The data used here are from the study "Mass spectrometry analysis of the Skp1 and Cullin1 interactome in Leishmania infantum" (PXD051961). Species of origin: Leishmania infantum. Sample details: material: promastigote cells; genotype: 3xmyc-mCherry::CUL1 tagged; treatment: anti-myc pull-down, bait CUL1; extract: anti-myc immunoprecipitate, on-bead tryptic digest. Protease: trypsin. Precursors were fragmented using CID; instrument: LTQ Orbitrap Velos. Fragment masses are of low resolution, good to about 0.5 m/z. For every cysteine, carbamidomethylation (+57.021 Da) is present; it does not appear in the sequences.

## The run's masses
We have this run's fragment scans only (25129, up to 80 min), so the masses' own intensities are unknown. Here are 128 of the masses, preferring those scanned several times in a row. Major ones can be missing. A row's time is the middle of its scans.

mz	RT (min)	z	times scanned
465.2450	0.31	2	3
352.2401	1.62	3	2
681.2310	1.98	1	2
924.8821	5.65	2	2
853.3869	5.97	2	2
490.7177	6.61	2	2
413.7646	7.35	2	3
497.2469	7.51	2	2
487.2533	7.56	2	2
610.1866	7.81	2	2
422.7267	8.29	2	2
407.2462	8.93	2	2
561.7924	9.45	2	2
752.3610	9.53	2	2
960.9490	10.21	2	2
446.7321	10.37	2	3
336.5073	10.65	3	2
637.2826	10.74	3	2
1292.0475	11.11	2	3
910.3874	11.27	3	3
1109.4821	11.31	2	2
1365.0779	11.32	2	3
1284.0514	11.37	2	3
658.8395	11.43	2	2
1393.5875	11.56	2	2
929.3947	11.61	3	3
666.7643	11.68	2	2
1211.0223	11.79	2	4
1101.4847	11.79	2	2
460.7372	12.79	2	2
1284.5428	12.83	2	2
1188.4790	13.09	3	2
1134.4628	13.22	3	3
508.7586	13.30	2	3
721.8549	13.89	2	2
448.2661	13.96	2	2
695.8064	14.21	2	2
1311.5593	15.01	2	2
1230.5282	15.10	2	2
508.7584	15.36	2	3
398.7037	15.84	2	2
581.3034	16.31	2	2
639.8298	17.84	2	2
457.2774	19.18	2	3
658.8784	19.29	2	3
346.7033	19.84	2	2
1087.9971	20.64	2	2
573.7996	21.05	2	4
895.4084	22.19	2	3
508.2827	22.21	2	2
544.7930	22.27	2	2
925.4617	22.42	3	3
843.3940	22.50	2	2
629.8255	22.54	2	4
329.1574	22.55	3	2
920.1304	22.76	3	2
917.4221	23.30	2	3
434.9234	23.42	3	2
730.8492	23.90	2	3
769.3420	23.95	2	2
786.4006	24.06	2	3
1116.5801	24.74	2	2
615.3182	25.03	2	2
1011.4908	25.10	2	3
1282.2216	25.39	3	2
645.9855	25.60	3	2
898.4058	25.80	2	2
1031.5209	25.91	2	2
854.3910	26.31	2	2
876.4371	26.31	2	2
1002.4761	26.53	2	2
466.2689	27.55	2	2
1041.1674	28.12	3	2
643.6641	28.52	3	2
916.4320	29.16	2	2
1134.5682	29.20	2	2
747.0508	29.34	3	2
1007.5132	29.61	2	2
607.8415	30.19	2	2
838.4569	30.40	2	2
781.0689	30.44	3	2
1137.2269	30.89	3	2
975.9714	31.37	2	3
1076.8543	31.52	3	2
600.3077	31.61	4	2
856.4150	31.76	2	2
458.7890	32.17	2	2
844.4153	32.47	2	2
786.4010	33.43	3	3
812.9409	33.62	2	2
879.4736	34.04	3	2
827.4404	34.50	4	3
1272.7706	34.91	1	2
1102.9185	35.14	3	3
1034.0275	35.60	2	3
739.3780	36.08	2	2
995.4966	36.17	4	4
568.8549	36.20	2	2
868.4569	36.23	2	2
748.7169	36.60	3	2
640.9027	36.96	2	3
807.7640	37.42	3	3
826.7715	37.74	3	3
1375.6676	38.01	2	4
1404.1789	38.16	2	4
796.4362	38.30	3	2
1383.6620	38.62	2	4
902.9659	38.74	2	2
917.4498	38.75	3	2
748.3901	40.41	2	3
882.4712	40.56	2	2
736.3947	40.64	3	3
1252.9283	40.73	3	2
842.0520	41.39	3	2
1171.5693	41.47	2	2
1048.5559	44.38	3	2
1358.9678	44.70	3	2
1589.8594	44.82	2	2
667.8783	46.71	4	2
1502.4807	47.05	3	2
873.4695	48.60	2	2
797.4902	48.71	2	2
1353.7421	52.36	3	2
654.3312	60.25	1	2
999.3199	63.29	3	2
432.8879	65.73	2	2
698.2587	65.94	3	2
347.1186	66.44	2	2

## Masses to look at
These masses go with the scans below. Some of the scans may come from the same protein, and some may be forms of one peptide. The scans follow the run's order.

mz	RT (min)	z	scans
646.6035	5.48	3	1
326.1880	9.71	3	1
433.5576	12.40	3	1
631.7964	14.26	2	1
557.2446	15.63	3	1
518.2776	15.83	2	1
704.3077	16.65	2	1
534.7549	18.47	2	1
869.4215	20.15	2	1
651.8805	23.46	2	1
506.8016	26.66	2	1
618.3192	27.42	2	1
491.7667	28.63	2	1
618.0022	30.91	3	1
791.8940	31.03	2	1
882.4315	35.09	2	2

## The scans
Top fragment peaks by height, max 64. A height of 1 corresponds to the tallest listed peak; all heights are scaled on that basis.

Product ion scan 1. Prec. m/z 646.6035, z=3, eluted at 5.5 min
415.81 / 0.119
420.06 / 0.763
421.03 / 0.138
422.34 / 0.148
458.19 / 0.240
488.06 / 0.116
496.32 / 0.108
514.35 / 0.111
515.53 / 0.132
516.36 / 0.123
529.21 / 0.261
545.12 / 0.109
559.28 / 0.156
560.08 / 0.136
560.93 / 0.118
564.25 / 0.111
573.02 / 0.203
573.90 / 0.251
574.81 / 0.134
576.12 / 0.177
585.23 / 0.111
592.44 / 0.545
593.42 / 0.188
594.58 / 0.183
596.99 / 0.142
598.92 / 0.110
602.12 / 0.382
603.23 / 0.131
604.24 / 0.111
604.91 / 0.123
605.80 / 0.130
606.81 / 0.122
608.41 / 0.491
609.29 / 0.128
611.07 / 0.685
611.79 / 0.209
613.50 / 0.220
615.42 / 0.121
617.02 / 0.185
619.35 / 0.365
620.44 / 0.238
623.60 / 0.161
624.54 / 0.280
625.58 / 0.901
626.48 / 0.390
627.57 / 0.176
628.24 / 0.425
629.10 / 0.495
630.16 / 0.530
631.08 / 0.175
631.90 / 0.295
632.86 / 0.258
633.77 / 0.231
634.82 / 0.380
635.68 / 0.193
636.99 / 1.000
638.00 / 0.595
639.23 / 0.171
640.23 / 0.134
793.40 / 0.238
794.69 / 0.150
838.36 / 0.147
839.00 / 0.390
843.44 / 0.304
Assignments: {"y4": 458.19, "y5": 529.21, "y16 3+": 608.41, "y11 2+": 611.79, "y6": 630.16, "y6 M+1": 631.08, "y7": 793.40, "y15 2+": 838.36}
Candidate sequences: {"DM(+15.99)SDNHKGEDYTAGPER": "fairly high"}
Protein: 50S_ribosomal_protein_L17_-_putative (LINF_160006700, A0A6L0X5C7)

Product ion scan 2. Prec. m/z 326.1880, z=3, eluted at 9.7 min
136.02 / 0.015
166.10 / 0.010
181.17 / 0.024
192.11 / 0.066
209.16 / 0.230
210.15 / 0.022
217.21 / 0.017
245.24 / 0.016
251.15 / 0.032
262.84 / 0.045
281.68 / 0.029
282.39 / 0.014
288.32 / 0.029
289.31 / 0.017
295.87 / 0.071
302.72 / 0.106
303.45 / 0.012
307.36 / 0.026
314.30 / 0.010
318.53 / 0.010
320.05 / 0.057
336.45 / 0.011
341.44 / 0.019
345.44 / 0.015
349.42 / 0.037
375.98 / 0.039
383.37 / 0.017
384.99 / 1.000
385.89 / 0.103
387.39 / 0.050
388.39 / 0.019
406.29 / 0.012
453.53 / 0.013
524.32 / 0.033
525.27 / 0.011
Assignments: {"a2": 181.17, "b2": 209.16, "y4 2+": 262.84, "y2": 288.32, "b5 2+": 295.87, "y7 3+": 302.72, "y6 2+": 384.99, "y3": 387.39, "y4": 524.32, "y4 M+1": 525.27}
Candidate sequences: {"AHPFHVLR": "high"}
Protein: Putative ribosomal protein L10 (LiL10, Q9N9V3)

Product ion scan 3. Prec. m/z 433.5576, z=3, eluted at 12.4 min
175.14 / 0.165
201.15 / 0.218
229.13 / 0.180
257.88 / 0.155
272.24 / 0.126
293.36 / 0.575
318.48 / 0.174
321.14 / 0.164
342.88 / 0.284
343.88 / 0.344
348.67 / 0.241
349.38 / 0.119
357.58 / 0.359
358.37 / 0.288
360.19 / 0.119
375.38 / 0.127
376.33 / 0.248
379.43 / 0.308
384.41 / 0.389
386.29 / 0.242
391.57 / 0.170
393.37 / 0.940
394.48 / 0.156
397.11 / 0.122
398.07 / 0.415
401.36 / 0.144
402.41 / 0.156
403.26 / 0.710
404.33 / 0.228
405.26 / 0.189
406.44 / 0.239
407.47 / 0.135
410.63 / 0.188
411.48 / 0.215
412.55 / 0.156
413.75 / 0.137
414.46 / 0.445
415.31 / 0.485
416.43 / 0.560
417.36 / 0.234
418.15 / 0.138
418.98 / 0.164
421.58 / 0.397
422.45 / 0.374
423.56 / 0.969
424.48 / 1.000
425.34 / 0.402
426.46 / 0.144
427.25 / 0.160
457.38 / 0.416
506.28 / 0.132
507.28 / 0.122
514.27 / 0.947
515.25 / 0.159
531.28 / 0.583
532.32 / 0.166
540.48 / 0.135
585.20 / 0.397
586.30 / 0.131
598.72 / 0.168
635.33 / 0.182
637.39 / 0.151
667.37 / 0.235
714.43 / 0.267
Assignments: {"y1": 175.14, "y2": 272.24, "y6 2+": 293.36, "y7 2+": 342.88, "b7 2+": 357.58, "y3": 386.29, "b8 2+": 393.37, "b9 2+": 421.58, "y4 or b10 2+": 457.38, "y5 or b11 2+": 514.27, "y6": 585.20, "y6 M+1": 586.30, "b7": 714.43}
Candidate sequences: {"GSFHSVVAGANPR": "fairly high"}
Protein: Uncharacterized protein (LINJ_27_0230, A0A381MKM9)

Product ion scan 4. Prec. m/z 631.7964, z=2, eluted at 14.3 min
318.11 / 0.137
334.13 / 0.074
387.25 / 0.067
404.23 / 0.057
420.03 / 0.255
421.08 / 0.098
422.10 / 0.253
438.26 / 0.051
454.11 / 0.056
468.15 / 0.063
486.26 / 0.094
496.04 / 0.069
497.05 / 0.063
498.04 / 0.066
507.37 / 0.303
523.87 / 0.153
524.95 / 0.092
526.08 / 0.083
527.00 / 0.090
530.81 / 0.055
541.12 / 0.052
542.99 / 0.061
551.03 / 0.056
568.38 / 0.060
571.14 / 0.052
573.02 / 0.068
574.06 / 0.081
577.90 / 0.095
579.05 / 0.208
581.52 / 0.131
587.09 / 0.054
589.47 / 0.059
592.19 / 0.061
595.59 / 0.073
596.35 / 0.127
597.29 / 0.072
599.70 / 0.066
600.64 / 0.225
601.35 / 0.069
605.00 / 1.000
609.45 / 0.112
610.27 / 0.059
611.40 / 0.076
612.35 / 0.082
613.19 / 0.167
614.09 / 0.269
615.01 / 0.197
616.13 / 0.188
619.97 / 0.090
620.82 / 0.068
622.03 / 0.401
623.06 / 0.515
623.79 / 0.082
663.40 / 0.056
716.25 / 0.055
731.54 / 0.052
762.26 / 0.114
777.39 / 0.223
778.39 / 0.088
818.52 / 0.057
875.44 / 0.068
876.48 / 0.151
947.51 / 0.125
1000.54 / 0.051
Assignments: {"b4": 387.25, "b5-H2O": 468.15, "b5": 486.26, "y10 2+": 523.87, "y11 2+": 581.52, "b6": 601.35, "prec-H2O 2+": 623.06, "b7": 716.25, "y7": 777.39, "y7 M+1": 778.39, "y8": 876.48, "y9": 947.51}
Candidate sequences: {"TDVAVDDGDSIR": "high"}
Protein: Probable 26S proteasome regulatory subunit rpn-6.2 (LINF_020008700, A0A6L0WHS0)

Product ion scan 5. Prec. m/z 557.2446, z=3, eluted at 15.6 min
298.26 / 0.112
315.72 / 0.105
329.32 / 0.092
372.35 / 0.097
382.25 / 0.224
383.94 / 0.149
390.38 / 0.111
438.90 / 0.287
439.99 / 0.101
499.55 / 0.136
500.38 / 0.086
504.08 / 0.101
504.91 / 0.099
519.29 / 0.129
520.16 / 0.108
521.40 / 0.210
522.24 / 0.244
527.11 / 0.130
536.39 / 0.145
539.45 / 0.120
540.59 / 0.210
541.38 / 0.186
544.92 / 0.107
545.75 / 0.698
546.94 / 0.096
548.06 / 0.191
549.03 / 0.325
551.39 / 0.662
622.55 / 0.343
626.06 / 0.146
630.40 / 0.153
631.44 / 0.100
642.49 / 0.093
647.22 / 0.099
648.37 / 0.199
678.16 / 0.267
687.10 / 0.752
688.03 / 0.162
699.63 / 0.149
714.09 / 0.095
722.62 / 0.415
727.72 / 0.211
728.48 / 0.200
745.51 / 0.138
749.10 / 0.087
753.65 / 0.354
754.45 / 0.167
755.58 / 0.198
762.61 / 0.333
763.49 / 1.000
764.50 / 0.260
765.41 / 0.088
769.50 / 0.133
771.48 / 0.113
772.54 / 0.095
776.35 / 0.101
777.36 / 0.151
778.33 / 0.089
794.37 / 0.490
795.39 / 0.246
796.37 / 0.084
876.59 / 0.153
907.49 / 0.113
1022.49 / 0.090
Assignments: {"b2": 298.26, "y6 2+": 382.25, "y3": 390.38, "y7 2+": 438.90, "y4": 519.29, "prec-H2O 3+": 551.39, "y10 2+": 622.55, "b5": 647.22, "y5": 648.37, "y11 2+": 687.10, "b12-H2O 2+": 753.65, "y12 2+": 755.58, "b12 2+": 762.61, "y6": 763.49, "y6 M+1": 764.50, "b6": 794.37, "b6 M+1": 795.39, "y7": 876.59, "b7": 907.49, "b8": 1022.49}
Candidate sequences: {"CHEYGFLDEEKDK": "high"}
Protein: Small ribosomal subunit protein uS4 (LINF_070012400, A0A6L0XRV2)

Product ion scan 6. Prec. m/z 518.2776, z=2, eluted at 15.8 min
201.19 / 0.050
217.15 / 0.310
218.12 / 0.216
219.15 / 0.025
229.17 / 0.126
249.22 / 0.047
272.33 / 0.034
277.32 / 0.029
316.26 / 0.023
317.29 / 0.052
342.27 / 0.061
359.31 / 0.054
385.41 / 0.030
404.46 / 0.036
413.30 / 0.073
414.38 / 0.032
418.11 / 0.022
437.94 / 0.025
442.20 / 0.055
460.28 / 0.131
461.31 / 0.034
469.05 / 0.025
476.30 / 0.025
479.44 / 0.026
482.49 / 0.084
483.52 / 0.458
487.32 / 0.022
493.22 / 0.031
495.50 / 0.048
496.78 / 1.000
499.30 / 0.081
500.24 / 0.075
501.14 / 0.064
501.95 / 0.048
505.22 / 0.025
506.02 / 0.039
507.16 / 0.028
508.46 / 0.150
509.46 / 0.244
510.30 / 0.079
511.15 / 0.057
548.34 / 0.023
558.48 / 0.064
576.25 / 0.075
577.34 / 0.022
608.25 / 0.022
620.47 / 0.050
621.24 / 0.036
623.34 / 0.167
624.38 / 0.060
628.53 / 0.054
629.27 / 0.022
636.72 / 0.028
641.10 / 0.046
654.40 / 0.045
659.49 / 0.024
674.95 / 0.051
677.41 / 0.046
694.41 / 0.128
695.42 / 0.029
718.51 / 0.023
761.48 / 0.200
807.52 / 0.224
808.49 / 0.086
Assignments: {"a2": 201.19, "b2": 229.17, "y2": 272.33, "y3": 359.31, "b4": 413.30, "y4": 460.28, "y4 M+1": 461.31, "prec-H2O 2+": 509.46, "y5": 623.34, "y5 M+1": 624.38, "b6-H2O": 659.49, "y6": 694.41, "y6 M+1": 695.42, "y7": 807.52, "y7 M+1": 808.49}
Candidate sequences: {"VELAYTSPR": "high"}
Protein: Elongation of fatty acids protein (LINJ_14_0700, A4HW10)

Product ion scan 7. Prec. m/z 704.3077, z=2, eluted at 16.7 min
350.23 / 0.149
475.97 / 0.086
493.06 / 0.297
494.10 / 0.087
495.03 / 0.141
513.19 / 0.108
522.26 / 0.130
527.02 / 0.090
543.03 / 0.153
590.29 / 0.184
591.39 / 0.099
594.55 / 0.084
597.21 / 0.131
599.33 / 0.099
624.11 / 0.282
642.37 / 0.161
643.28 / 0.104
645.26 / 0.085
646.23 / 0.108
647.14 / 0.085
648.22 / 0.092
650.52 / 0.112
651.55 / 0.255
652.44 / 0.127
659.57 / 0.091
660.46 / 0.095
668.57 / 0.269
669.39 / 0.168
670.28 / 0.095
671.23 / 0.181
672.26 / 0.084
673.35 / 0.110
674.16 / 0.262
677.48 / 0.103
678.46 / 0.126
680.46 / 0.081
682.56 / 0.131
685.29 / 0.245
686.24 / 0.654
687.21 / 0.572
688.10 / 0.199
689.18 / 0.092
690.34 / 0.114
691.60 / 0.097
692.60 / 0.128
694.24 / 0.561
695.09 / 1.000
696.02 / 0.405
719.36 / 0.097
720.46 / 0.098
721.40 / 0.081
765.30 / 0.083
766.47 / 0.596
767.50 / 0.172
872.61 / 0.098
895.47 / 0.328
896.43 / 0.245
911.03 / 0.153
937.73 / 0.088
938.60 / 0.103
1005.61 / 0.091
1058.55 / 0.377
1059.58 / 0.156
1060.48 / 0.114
Assignments: {"b3": 350.23, "b4": 513.19, "y10 2+": 594.55, "b5": 642.37, "prec-H2O 2+": 695.09, "y7": 766.47, "y7 M+1": 767.50, "y8": 895.47, "y9": 1058.55, "y9 M+1": 1059.58}
Candidate sequences: {"YGEYEGNETAFK": "fairly high"}
Protein: V-type proton ATPase subunit H (LINF_210021600, A0A6L0XCW4)

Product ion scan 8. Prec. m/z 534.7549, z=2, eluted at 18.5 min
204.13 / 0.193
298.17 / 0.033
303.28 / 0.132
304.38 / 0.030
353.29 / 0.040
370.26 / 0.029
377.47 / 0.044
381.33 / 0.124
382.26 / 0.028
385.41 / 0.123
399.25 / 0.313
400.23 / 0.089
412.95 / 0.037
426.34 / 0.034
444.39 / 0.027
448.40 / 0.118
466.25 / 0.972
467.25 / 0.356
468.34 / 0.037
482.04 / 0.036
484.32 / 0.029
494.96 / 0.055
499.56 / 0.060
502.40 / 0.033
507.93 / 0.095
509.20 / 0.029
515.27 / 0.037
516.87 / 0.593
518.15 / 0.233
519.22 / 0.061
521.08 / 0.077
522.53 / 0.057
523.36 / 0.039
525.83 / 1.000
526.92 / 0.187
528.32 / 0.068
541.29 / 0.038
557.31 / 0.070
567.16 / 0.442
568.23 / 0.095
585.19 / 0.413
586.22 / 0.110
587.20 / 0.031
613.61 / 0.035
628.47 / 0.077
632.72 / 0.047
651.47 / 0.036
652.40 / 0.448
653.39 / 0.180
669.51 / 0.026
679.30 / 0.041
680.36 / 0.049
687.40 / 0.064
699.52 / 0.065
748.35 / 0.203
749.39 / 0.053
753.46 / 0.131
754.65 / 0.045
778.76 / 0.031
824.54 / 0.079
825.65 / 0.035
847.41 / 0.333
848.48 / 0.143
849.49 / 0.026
Assignments: {"y2": 204.13, "b3-H2O": 298.17, "y3": 303.28, "b4-H2O": 399.25, "b4-H2O M+1": 400.23, "y4": 466.25, "y4 M+1": 467.25, "prec-H2O 2+": 525.83, "b5-H2O": 585.19, "b5-H2O M+1": 586.22, "y5": 652.40, "y5 M+1": 653.39, "b6-H2O": 748.35, "b6-H2O M+1": 749.39, "y6": 753.46, "y6 M+1": 754.65, "y7": 824.54, "y7 M+1": 825.65, "b7-H2O": 847.41, "b7-H2O M+1": 848.48}
Candidate sequences: {"EDATWYVGK": "high"}
Protein: Ribosomal_protein_l35a_-_putative (LINF_100005600, A0A6L0XP56)

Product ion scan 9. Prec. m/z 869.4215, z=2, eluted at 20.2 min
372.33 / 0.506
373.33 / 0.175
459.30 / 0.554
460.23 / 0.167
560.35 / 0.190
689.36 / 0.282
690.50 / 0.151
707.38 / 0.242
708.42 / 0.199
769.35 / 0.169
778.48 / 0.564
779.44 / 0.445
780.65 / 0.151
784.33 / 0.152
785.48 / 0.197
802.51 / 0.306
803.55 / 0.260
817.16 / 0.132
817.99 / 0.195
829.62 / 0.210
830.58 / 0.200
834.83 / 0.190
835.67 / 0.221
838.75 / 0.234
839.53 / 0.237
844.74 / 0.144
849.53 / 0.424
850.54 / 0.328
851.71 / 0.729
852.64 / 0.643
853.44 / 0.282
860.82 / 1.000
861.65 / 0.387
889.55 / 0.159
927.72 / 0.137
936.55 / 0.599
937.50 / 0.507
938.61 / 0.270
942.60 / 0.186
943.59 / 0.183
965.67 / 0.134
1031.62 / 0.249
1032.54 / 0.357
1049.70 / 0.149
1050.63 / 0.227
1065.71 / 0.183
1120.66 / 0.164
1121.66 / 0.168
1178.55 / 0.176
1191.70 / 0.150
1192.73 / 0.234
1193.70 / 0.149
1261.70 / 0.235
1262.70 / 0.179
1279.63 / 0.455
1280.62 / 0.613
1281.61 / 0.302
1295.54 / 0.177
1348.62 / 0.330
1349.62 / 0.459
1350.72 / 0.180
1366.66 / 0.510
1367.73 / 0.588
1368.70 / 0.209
Assignments: {"y3": 372.33, "y3 M+1": 373.33, "y4": 459.30, "y4 M+1": 460.23, "y5": 560.35, "b8": 689.36, "b8 M+1": 690.50, "y6": 707.38, "y7": 778.48, "b9": 802.51, "y8": 849.53, "prec-H2O 2+": 860.82, "b10": 889.55, "y9": 936.55, "b11-H2O": 942.60, "b12": 1031.62, "y10": 1049.70, "y11": 1120.66, "b13": 1178.55, "y12": 1191.70, "b14-H2O": 1261.70, "b14-H2O M+1": 1262.70, "b14": 1279.63, "b15": 1366.66}
Candidate sequences: {"SSDSAVAALSAAM(+15.99)TSPQK": "high"}
Protein: Histone H1 (H1, Q8T9R3)

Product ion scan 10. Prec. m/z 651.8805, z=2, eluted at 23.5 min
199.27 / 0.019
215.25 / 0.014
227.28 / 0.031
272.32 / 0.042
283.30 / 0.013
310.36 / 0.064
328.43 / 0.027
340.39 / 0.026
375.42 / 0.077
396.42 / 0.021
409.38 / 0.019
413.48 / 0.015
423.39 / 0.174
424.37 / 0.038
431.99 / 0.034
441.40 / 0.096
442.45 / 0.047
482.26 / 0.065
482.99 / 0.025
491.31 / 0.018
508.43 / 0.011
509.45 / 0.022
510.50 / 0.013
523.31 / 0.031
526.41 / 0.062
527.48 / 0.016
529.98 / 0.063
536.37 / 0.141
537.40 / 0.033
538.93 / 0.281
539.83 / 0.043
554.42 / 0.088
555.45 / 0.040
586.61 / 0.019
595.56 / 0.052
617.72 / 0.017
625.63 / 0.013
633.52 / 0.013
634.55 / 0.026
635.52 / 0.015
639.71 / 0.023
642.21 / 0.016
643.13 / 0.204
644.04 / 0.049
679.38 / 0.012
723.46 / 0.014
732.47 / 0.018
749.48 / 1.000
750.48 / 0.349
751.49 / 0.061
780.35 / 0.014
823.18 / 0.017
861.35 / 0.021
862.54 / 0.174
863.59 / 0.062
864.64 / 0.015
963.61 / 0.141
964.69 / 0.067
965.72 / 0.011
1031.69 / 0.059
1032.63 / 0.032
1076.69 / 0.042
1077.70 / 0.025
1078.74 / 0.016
Assignments: {"b2": 227.28, "y2": 272.32, "b3": 340.39, "y6 2+": 375.42, "y3": 409.38, "b4-H2O": 423.39, "y7 2+": 431.99, "b4": 441.40, "y4": 523.31, "b5-H2O": 536.37, "b5-H2O M+1": 537.40, "y9 2+": 538.93, "b5": 554.42, "b5 M+1": 555.45, "y10 2+": 595.56, "prec-H2O 2+": 643.13, "y6": 749.48, "y6 M+1": 750.48, "y7": 862.54, "y7 M+1": 863.59, "y8": 963.61, "y8 M+1": 964.69, "b9": 1031.69, "b9 M+1": 1032.63, "y9": 1076.69, "y9 M+1": 1077.70}
Candidate sequences: {"LLLTLPENHPR": "high"}
Protein: Small ribosomal subunit protein uS4 (LINF_070012400, A0A6L0XRV2)

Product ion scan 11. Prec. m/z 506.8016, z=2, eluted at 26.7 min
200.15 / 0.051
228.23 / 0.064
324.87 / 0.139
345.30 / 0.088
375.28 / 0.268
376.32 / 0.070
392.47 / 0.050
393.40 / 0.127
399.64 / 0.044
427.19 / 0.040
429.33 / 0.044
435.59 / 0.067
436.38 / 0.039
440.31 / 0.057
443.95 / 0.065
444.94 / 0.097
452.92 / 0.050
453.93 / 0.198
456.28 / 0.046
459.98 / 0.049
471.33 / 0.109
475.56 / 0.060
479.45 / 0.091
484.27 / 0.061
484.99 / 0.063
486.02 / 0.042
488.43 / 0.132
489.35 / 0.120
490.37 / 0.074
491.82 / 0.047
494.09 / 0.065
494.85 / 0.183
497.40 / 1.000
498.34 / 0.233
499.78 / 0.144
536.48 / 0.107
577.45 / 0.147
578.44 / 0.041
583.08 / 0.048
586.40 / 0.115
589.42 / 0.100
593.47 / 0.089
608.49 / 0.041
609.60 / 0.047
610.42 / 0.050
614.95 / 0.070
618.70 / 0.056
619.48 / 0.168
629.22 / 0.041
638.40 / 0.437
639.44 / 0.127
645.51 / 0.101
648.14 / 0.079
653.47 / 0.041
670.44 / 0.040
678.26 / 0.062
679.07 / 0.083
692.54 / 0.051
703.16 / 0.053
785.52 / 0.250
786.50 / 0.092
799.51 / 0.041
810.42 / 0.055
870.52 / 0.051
Assignments: no ion series assigned
Candidate sequences: unidentified

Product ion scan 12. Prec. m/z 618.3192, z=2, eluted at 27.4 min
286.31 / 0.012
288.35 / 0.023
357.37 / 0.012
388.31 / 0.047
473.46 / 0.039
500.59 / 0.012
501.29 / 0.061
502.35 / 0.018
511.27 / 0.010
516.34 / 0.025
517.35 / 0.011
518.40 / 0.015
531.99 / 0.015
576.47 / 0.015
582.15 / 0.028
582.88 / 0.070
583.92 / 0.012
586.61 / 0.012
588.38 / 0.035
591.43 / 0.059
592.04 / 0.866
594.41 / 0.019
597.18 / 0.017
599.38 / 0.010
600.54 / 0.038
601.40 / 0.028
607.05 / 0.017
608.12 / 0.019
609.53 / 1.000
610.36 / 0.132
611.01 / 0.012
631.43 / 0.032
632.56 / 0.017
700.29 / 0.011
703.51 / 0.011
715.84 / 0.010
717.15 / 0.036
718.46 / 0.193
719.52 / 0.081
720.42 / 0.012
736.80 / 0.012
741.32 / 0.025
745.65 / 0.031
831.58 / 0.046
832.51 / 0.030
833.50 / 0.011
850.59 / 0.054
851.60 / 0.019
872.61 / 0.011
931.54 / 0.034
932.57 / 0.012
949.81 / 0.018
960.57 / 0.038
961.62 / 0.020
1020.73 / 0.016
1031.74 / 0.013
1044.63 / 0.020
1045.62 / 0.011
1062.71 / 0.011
Assignments: {"y2": 288.35, "b3-NH3": 388.31, "b4-NH3": 501.29, "b4-NH3 M+1": 502.35, "y4": 516.34, "y4 M+1": 517.35, "b5-NH3": 588.38, "prec-H2O 2+": 609.53, "y5": 631.43, "y5 M+1": 632.56, "y6": 718.46, "y6 M+1": 719.52, "y7": 831.58, "b8-NH3": 931.54, "b8-NH3 M+1": 932.57, "y8": 960.57, "y8 M+1": 961.62}
Candidate sequences: {"QFEISDEVLR": "high"}
Protein: Small ribosomal subunit protein eS6 (RPS6, O44012)

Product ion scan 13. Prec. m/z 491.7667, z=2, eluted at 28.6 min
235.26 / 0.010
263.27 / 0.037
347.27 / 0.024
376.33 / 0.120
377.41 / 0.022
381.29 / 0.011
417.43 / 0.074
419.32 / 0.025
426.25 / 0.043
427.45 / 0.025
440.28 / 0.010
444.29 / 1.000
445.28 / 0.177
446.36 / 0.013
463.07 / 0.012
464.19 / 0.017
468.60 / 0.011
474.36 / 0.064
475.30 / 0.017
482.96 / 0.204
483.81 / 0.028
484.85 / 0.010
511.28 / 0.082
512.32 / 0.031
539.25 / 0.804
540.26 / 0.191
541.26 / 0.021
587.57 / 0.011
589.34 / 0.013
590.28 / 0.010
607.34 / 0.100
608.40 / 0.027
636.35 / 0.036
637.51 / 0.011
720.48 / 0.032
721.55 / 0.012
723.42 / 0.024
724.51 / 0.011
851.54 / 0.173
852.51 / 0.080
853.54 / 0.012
Assignments: {"b2": 263.27, "y3": 347.27, "b3": 376.33, "b3 M+1": 377.41, "y4-H2O": 426.25, "y4": 444.29, "y4 M+1": 445.28, "prec-H2O 2+": 482.96, "a4": 511.28, "b4": 539.25, "b4 M+1": 540.26, "y5": 607.34, "b5": 636.35, "b5 M+1": 637.51, "y6": 720.48, "y6 M+1": 721.55, "b6": 723.42, "b6 M+1": 724.51, "b7": 851.54, "b7 M+1": 852.51}
Candidate sequences: {"VYLYPSQI": "high"}
Protein: Ribosomal_protein_l35a_-_putative (LINF_100005600, A0A6L0XP56)

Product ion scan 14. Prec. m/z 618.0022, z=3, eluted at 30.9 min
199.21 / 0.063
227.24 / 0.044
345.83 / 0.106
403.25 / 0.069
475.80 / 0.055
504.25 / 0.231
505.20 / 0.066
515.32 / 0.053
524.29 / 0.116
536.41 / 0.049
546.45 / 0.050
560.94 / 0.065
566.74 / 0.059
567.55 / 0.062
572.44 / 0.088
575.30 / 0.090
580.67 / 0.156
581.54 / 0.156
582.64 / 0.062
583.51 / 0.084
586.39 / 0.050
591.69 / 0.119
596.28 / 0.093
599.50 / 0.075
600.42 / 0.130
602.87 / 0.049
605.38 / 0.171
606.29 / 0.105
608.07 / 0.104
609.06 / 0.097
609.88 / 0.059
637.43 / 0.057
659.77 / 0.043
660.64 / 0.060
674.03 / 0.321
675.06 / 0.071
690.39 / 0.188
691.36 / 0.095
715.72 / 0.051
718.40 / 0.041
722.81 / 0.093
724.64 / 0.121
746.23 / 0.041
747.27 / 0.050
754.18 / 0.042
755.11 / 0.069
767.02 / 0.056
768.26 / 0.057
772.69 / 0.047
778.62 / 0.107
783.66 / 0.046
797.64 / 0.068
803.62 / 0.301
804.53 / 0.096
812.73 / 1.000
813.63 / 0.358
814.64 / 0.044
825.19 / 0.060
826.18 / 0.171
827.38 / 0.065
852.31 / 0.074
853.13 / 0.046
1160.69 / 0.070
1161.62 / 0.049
Assignments: {"a2": 199.21, "b2": 227.24, "y5 2+": 345.83, "y3": 403.25, "b8 2+": 475.80, "y4": 504.25, "y4 M+1": 505.20, "b9 2+": 524.29, "b10 2+": 580.67, "b11 2+": 674.03, "y5": 690.39, "y5 M+1": 691.36, "b12 2+": 724.64, "y12 2+": 755.11, "y6": 803.62, "y6 M+1": 804.53, "y13 2+": 812.73, "b10": 1160.69, "b10 M+1": 1161.62}
Candidate sequences: {"LIDQTLHEPLWTIDR selected as M+2": "high"}
Protein: adenylate cyclase (LINF_170007400, A0A6L0X2I3)

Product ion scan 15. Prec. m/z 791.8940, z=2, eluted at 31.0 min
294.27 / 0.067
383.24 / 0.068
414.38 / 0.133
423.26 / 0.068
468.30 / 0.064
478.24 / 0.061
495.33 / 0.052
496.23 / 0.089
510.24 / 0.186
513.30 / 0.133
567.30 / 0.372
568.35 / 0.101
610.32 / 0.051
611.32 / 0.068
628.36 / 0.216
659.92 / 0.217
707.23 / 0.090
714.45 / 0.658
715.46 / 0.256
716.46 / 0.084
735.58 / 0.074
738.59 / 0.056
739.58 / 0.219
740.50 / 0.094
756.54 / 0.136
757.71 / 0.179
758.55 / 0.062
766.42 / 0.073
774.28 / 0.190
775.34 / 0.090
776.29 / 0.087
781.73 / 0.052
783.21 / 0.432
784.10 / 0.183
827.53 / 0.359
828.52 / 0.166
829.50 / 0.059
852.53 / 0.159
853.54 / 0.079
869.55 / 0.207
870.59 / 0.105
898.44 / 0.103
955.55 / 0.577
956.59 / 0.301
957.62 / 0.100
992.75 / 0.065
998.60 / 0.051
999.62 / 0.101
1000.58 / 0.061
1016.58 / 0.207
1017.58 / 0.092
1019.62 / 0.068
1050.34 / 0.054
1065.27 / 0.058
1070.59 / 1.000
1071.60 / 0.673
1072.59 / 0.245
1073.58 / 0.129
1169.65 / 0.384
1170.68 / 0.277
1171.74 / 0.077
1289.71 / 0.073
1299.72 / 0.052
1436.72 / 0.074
Assignments: {"y2": 294.27, "b4 or y7 2+": 414.38, "y3": 423.26, "y9 2+": 478.24, "b5-H2O": 495.33, "b5-NH3": 496.23, "y4": 510.24, "b5": 513.30, "y5": 567.30, "y5 M+1": 568.35, "b6-H2O": 610.32, "b6-NH3": 611.32, "b6": 628.36, "y13 2+": 707.23, "y6": 714.45, "y6 M+1": 715.46, "y14 2+": 735.58, "b8": 756.54, "prec-H2O 2+": 783.21, "y7": 827.53, "y7 M+1": 828.52, "b9-NH3": 852.53, "b9-NH3 M+1": 853.54, "b9": 869.55, "b9 M+1": 870.59, "y8": 898.44, "y9": 955.55, "y9 M+1": 956.59, "b10-H2O": 998.60, "b10-NH3": 999.62, "b10-NH3 M+1": 1000.58, "b10": 1016.58, "b10 M+1": 1017.58, "y10": 1070.59, "y10 M+1": 1071.60, "y11": 1169.65, "y11 M+1": 1170.68, "b13": 1289.71, "b14": 1436.72}
Candidate sequences: {"LGNEVDGAIFGSEFK": "high"}
Protein: Small ribosomal subunit protein eS6 (RPS6, O44012)

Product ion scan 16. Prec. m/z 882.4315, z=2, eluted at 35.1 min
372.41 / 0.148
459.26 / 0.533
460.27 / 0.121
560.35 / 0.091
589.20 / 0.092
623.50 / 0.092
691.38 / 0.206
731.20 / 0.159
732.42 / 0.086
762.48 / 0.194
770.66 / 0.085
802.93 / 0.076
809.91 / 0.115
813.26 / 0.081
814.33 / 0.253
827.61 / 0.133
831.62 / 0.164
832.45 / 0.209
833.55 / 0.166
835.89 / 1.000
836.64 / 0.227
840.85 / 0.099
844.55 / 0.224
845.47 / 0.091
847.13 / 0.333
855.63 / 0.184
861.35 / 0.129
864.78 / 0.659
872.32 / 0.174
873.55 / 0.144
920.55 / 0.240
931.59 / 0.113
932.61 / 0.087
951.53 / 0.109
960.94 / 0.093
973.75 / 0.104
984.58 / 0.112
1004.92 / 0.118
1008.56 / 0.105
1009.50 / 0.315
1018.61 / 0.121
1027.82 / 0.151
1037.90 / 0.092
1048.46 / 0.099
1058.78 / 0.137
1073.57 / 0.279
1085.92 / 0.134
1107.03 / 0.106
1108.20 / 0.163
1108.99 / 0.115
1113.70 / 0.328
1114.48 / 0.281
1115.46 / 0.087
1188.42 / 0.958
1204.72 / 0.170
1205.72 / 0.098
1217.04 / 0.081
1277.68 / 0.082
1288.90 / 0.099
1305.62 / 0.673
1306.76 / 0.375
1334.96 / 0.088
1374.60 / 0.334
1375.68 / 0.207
Compared with scan 9, this peptide measures about 26.02 Da heavier. The peaks in common include that scan's y3, y4 and y5. Shifted by that mass: that scan's b13 to 1204.72, b14 to 1305.62.
Assignments: {"y3": 372.41, "y4": 459.26, "y4 M+1": 460.27, "y5": 560.35, "b6": 589.20, "y6": 691.38, "y7": 762.48, "b9": 844.55, "b9 M+1": 845.47, "y9": 920.55, "b10": 931.59, "b11-H2O": 984.58, "b12": 1073.57, "b13": 1204.72, "b13 M+1": 1205.72, "b14": 1305.62, "b14 M+1": 1306.76, "b15-H2O": 1374.60, "b15-H2O M+1": 1375.68}
Candidate sequences: {"(+42.01)-SSDSAVAALSAAMTSPQK": "high"}
Protein: Histone H1 (H1, Q8T9R3)

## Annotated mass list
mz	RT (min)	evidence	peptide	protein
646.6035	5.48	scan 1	DM(+15.99)SDNHKGEDYTAGPER	50S_ribosomal_protein_L17_-_putative (A0A6L0X5C7)
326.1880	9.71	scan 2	AHPFHVLR	LiL10
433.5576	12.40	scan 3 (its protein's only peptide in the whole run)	GSFHSVVAGANPR	Uncharacterized protein (A0A381MKM9) (rests on one peptide)
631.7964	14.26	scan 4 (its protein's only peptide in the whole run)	TDVAVDDGDSIR	Probable 26S proteasome regulatory subunit rpn-6.2 (A0A6L0WHS0) (rests on one peptide)
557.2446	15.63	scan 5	CHEYGFLDEEKDK	Small ribosomal subunit protein uS4 (A0A6L0XRV2)
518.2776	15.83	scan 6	VELAYTSPR	Elongation of fatty acids protein (A4HW10)
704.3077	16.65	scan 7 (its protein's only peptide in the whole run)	YGEYEGNETAFK	V-type proton ATPase subunit H (A0A6L0XCW4) (rests on one peptide)
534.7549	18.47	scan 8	EDATWYVGK	Ribosomal_protein_l35a_-_putative (A0A6L0XP56)
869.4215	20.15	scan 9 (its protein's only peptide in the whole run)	SSDSAVAALSAAM(+15.99)TSPQK	Histone H1 (Q8T9R3) (rests on one peptide)
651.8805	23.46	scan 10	LLLTLPENHPR	Small ribosomal subunit protein uS4 (A0A6L0XRV2)
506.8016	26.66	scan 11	unassigned	-
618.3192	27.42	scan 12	QFEISDEVLR	RPS6
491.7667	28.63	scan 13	VYLYPSQI	Ribosomal_protein_l35a_-_putative (A0A6L0XP56)
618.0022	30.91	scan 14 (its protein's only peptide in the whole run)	LIDQTLHEPLWTIDR selected as M+2	adenylate cyclase (A0A6L0X2I3) (rests on one peptide)
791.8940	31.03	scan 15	LGNEVDGAIFGSEFK	RPS6
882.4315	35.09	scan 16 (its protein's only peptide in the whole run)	(+42.01)-SSDSAVAALSAAMTSPQK	Histone H1 (Q8T9R3) (rests on one peptide)

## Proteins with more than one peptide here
- Scans 5 and 10: 2 peptides of Small ribosomal subunit protein uS4 (LINF_070012400, A0A6L0XRV2). These scans cover residues 57-67 and 79-91 of its 190 residues.
- Scans 8 and 13: 2 peptides of Ribosomal_protein_l35a_-_putative (LINF_100005600, A0A6L0XP56). These scans cover residues 65-73 and 137-144 of its 144 residues.
- Scans 12 and 15: 2 peptides of Small ribosomal subunit protein eS6 (RPS6, O44012). These scans cover residues 15-24 and 33-47 of its 249 residues.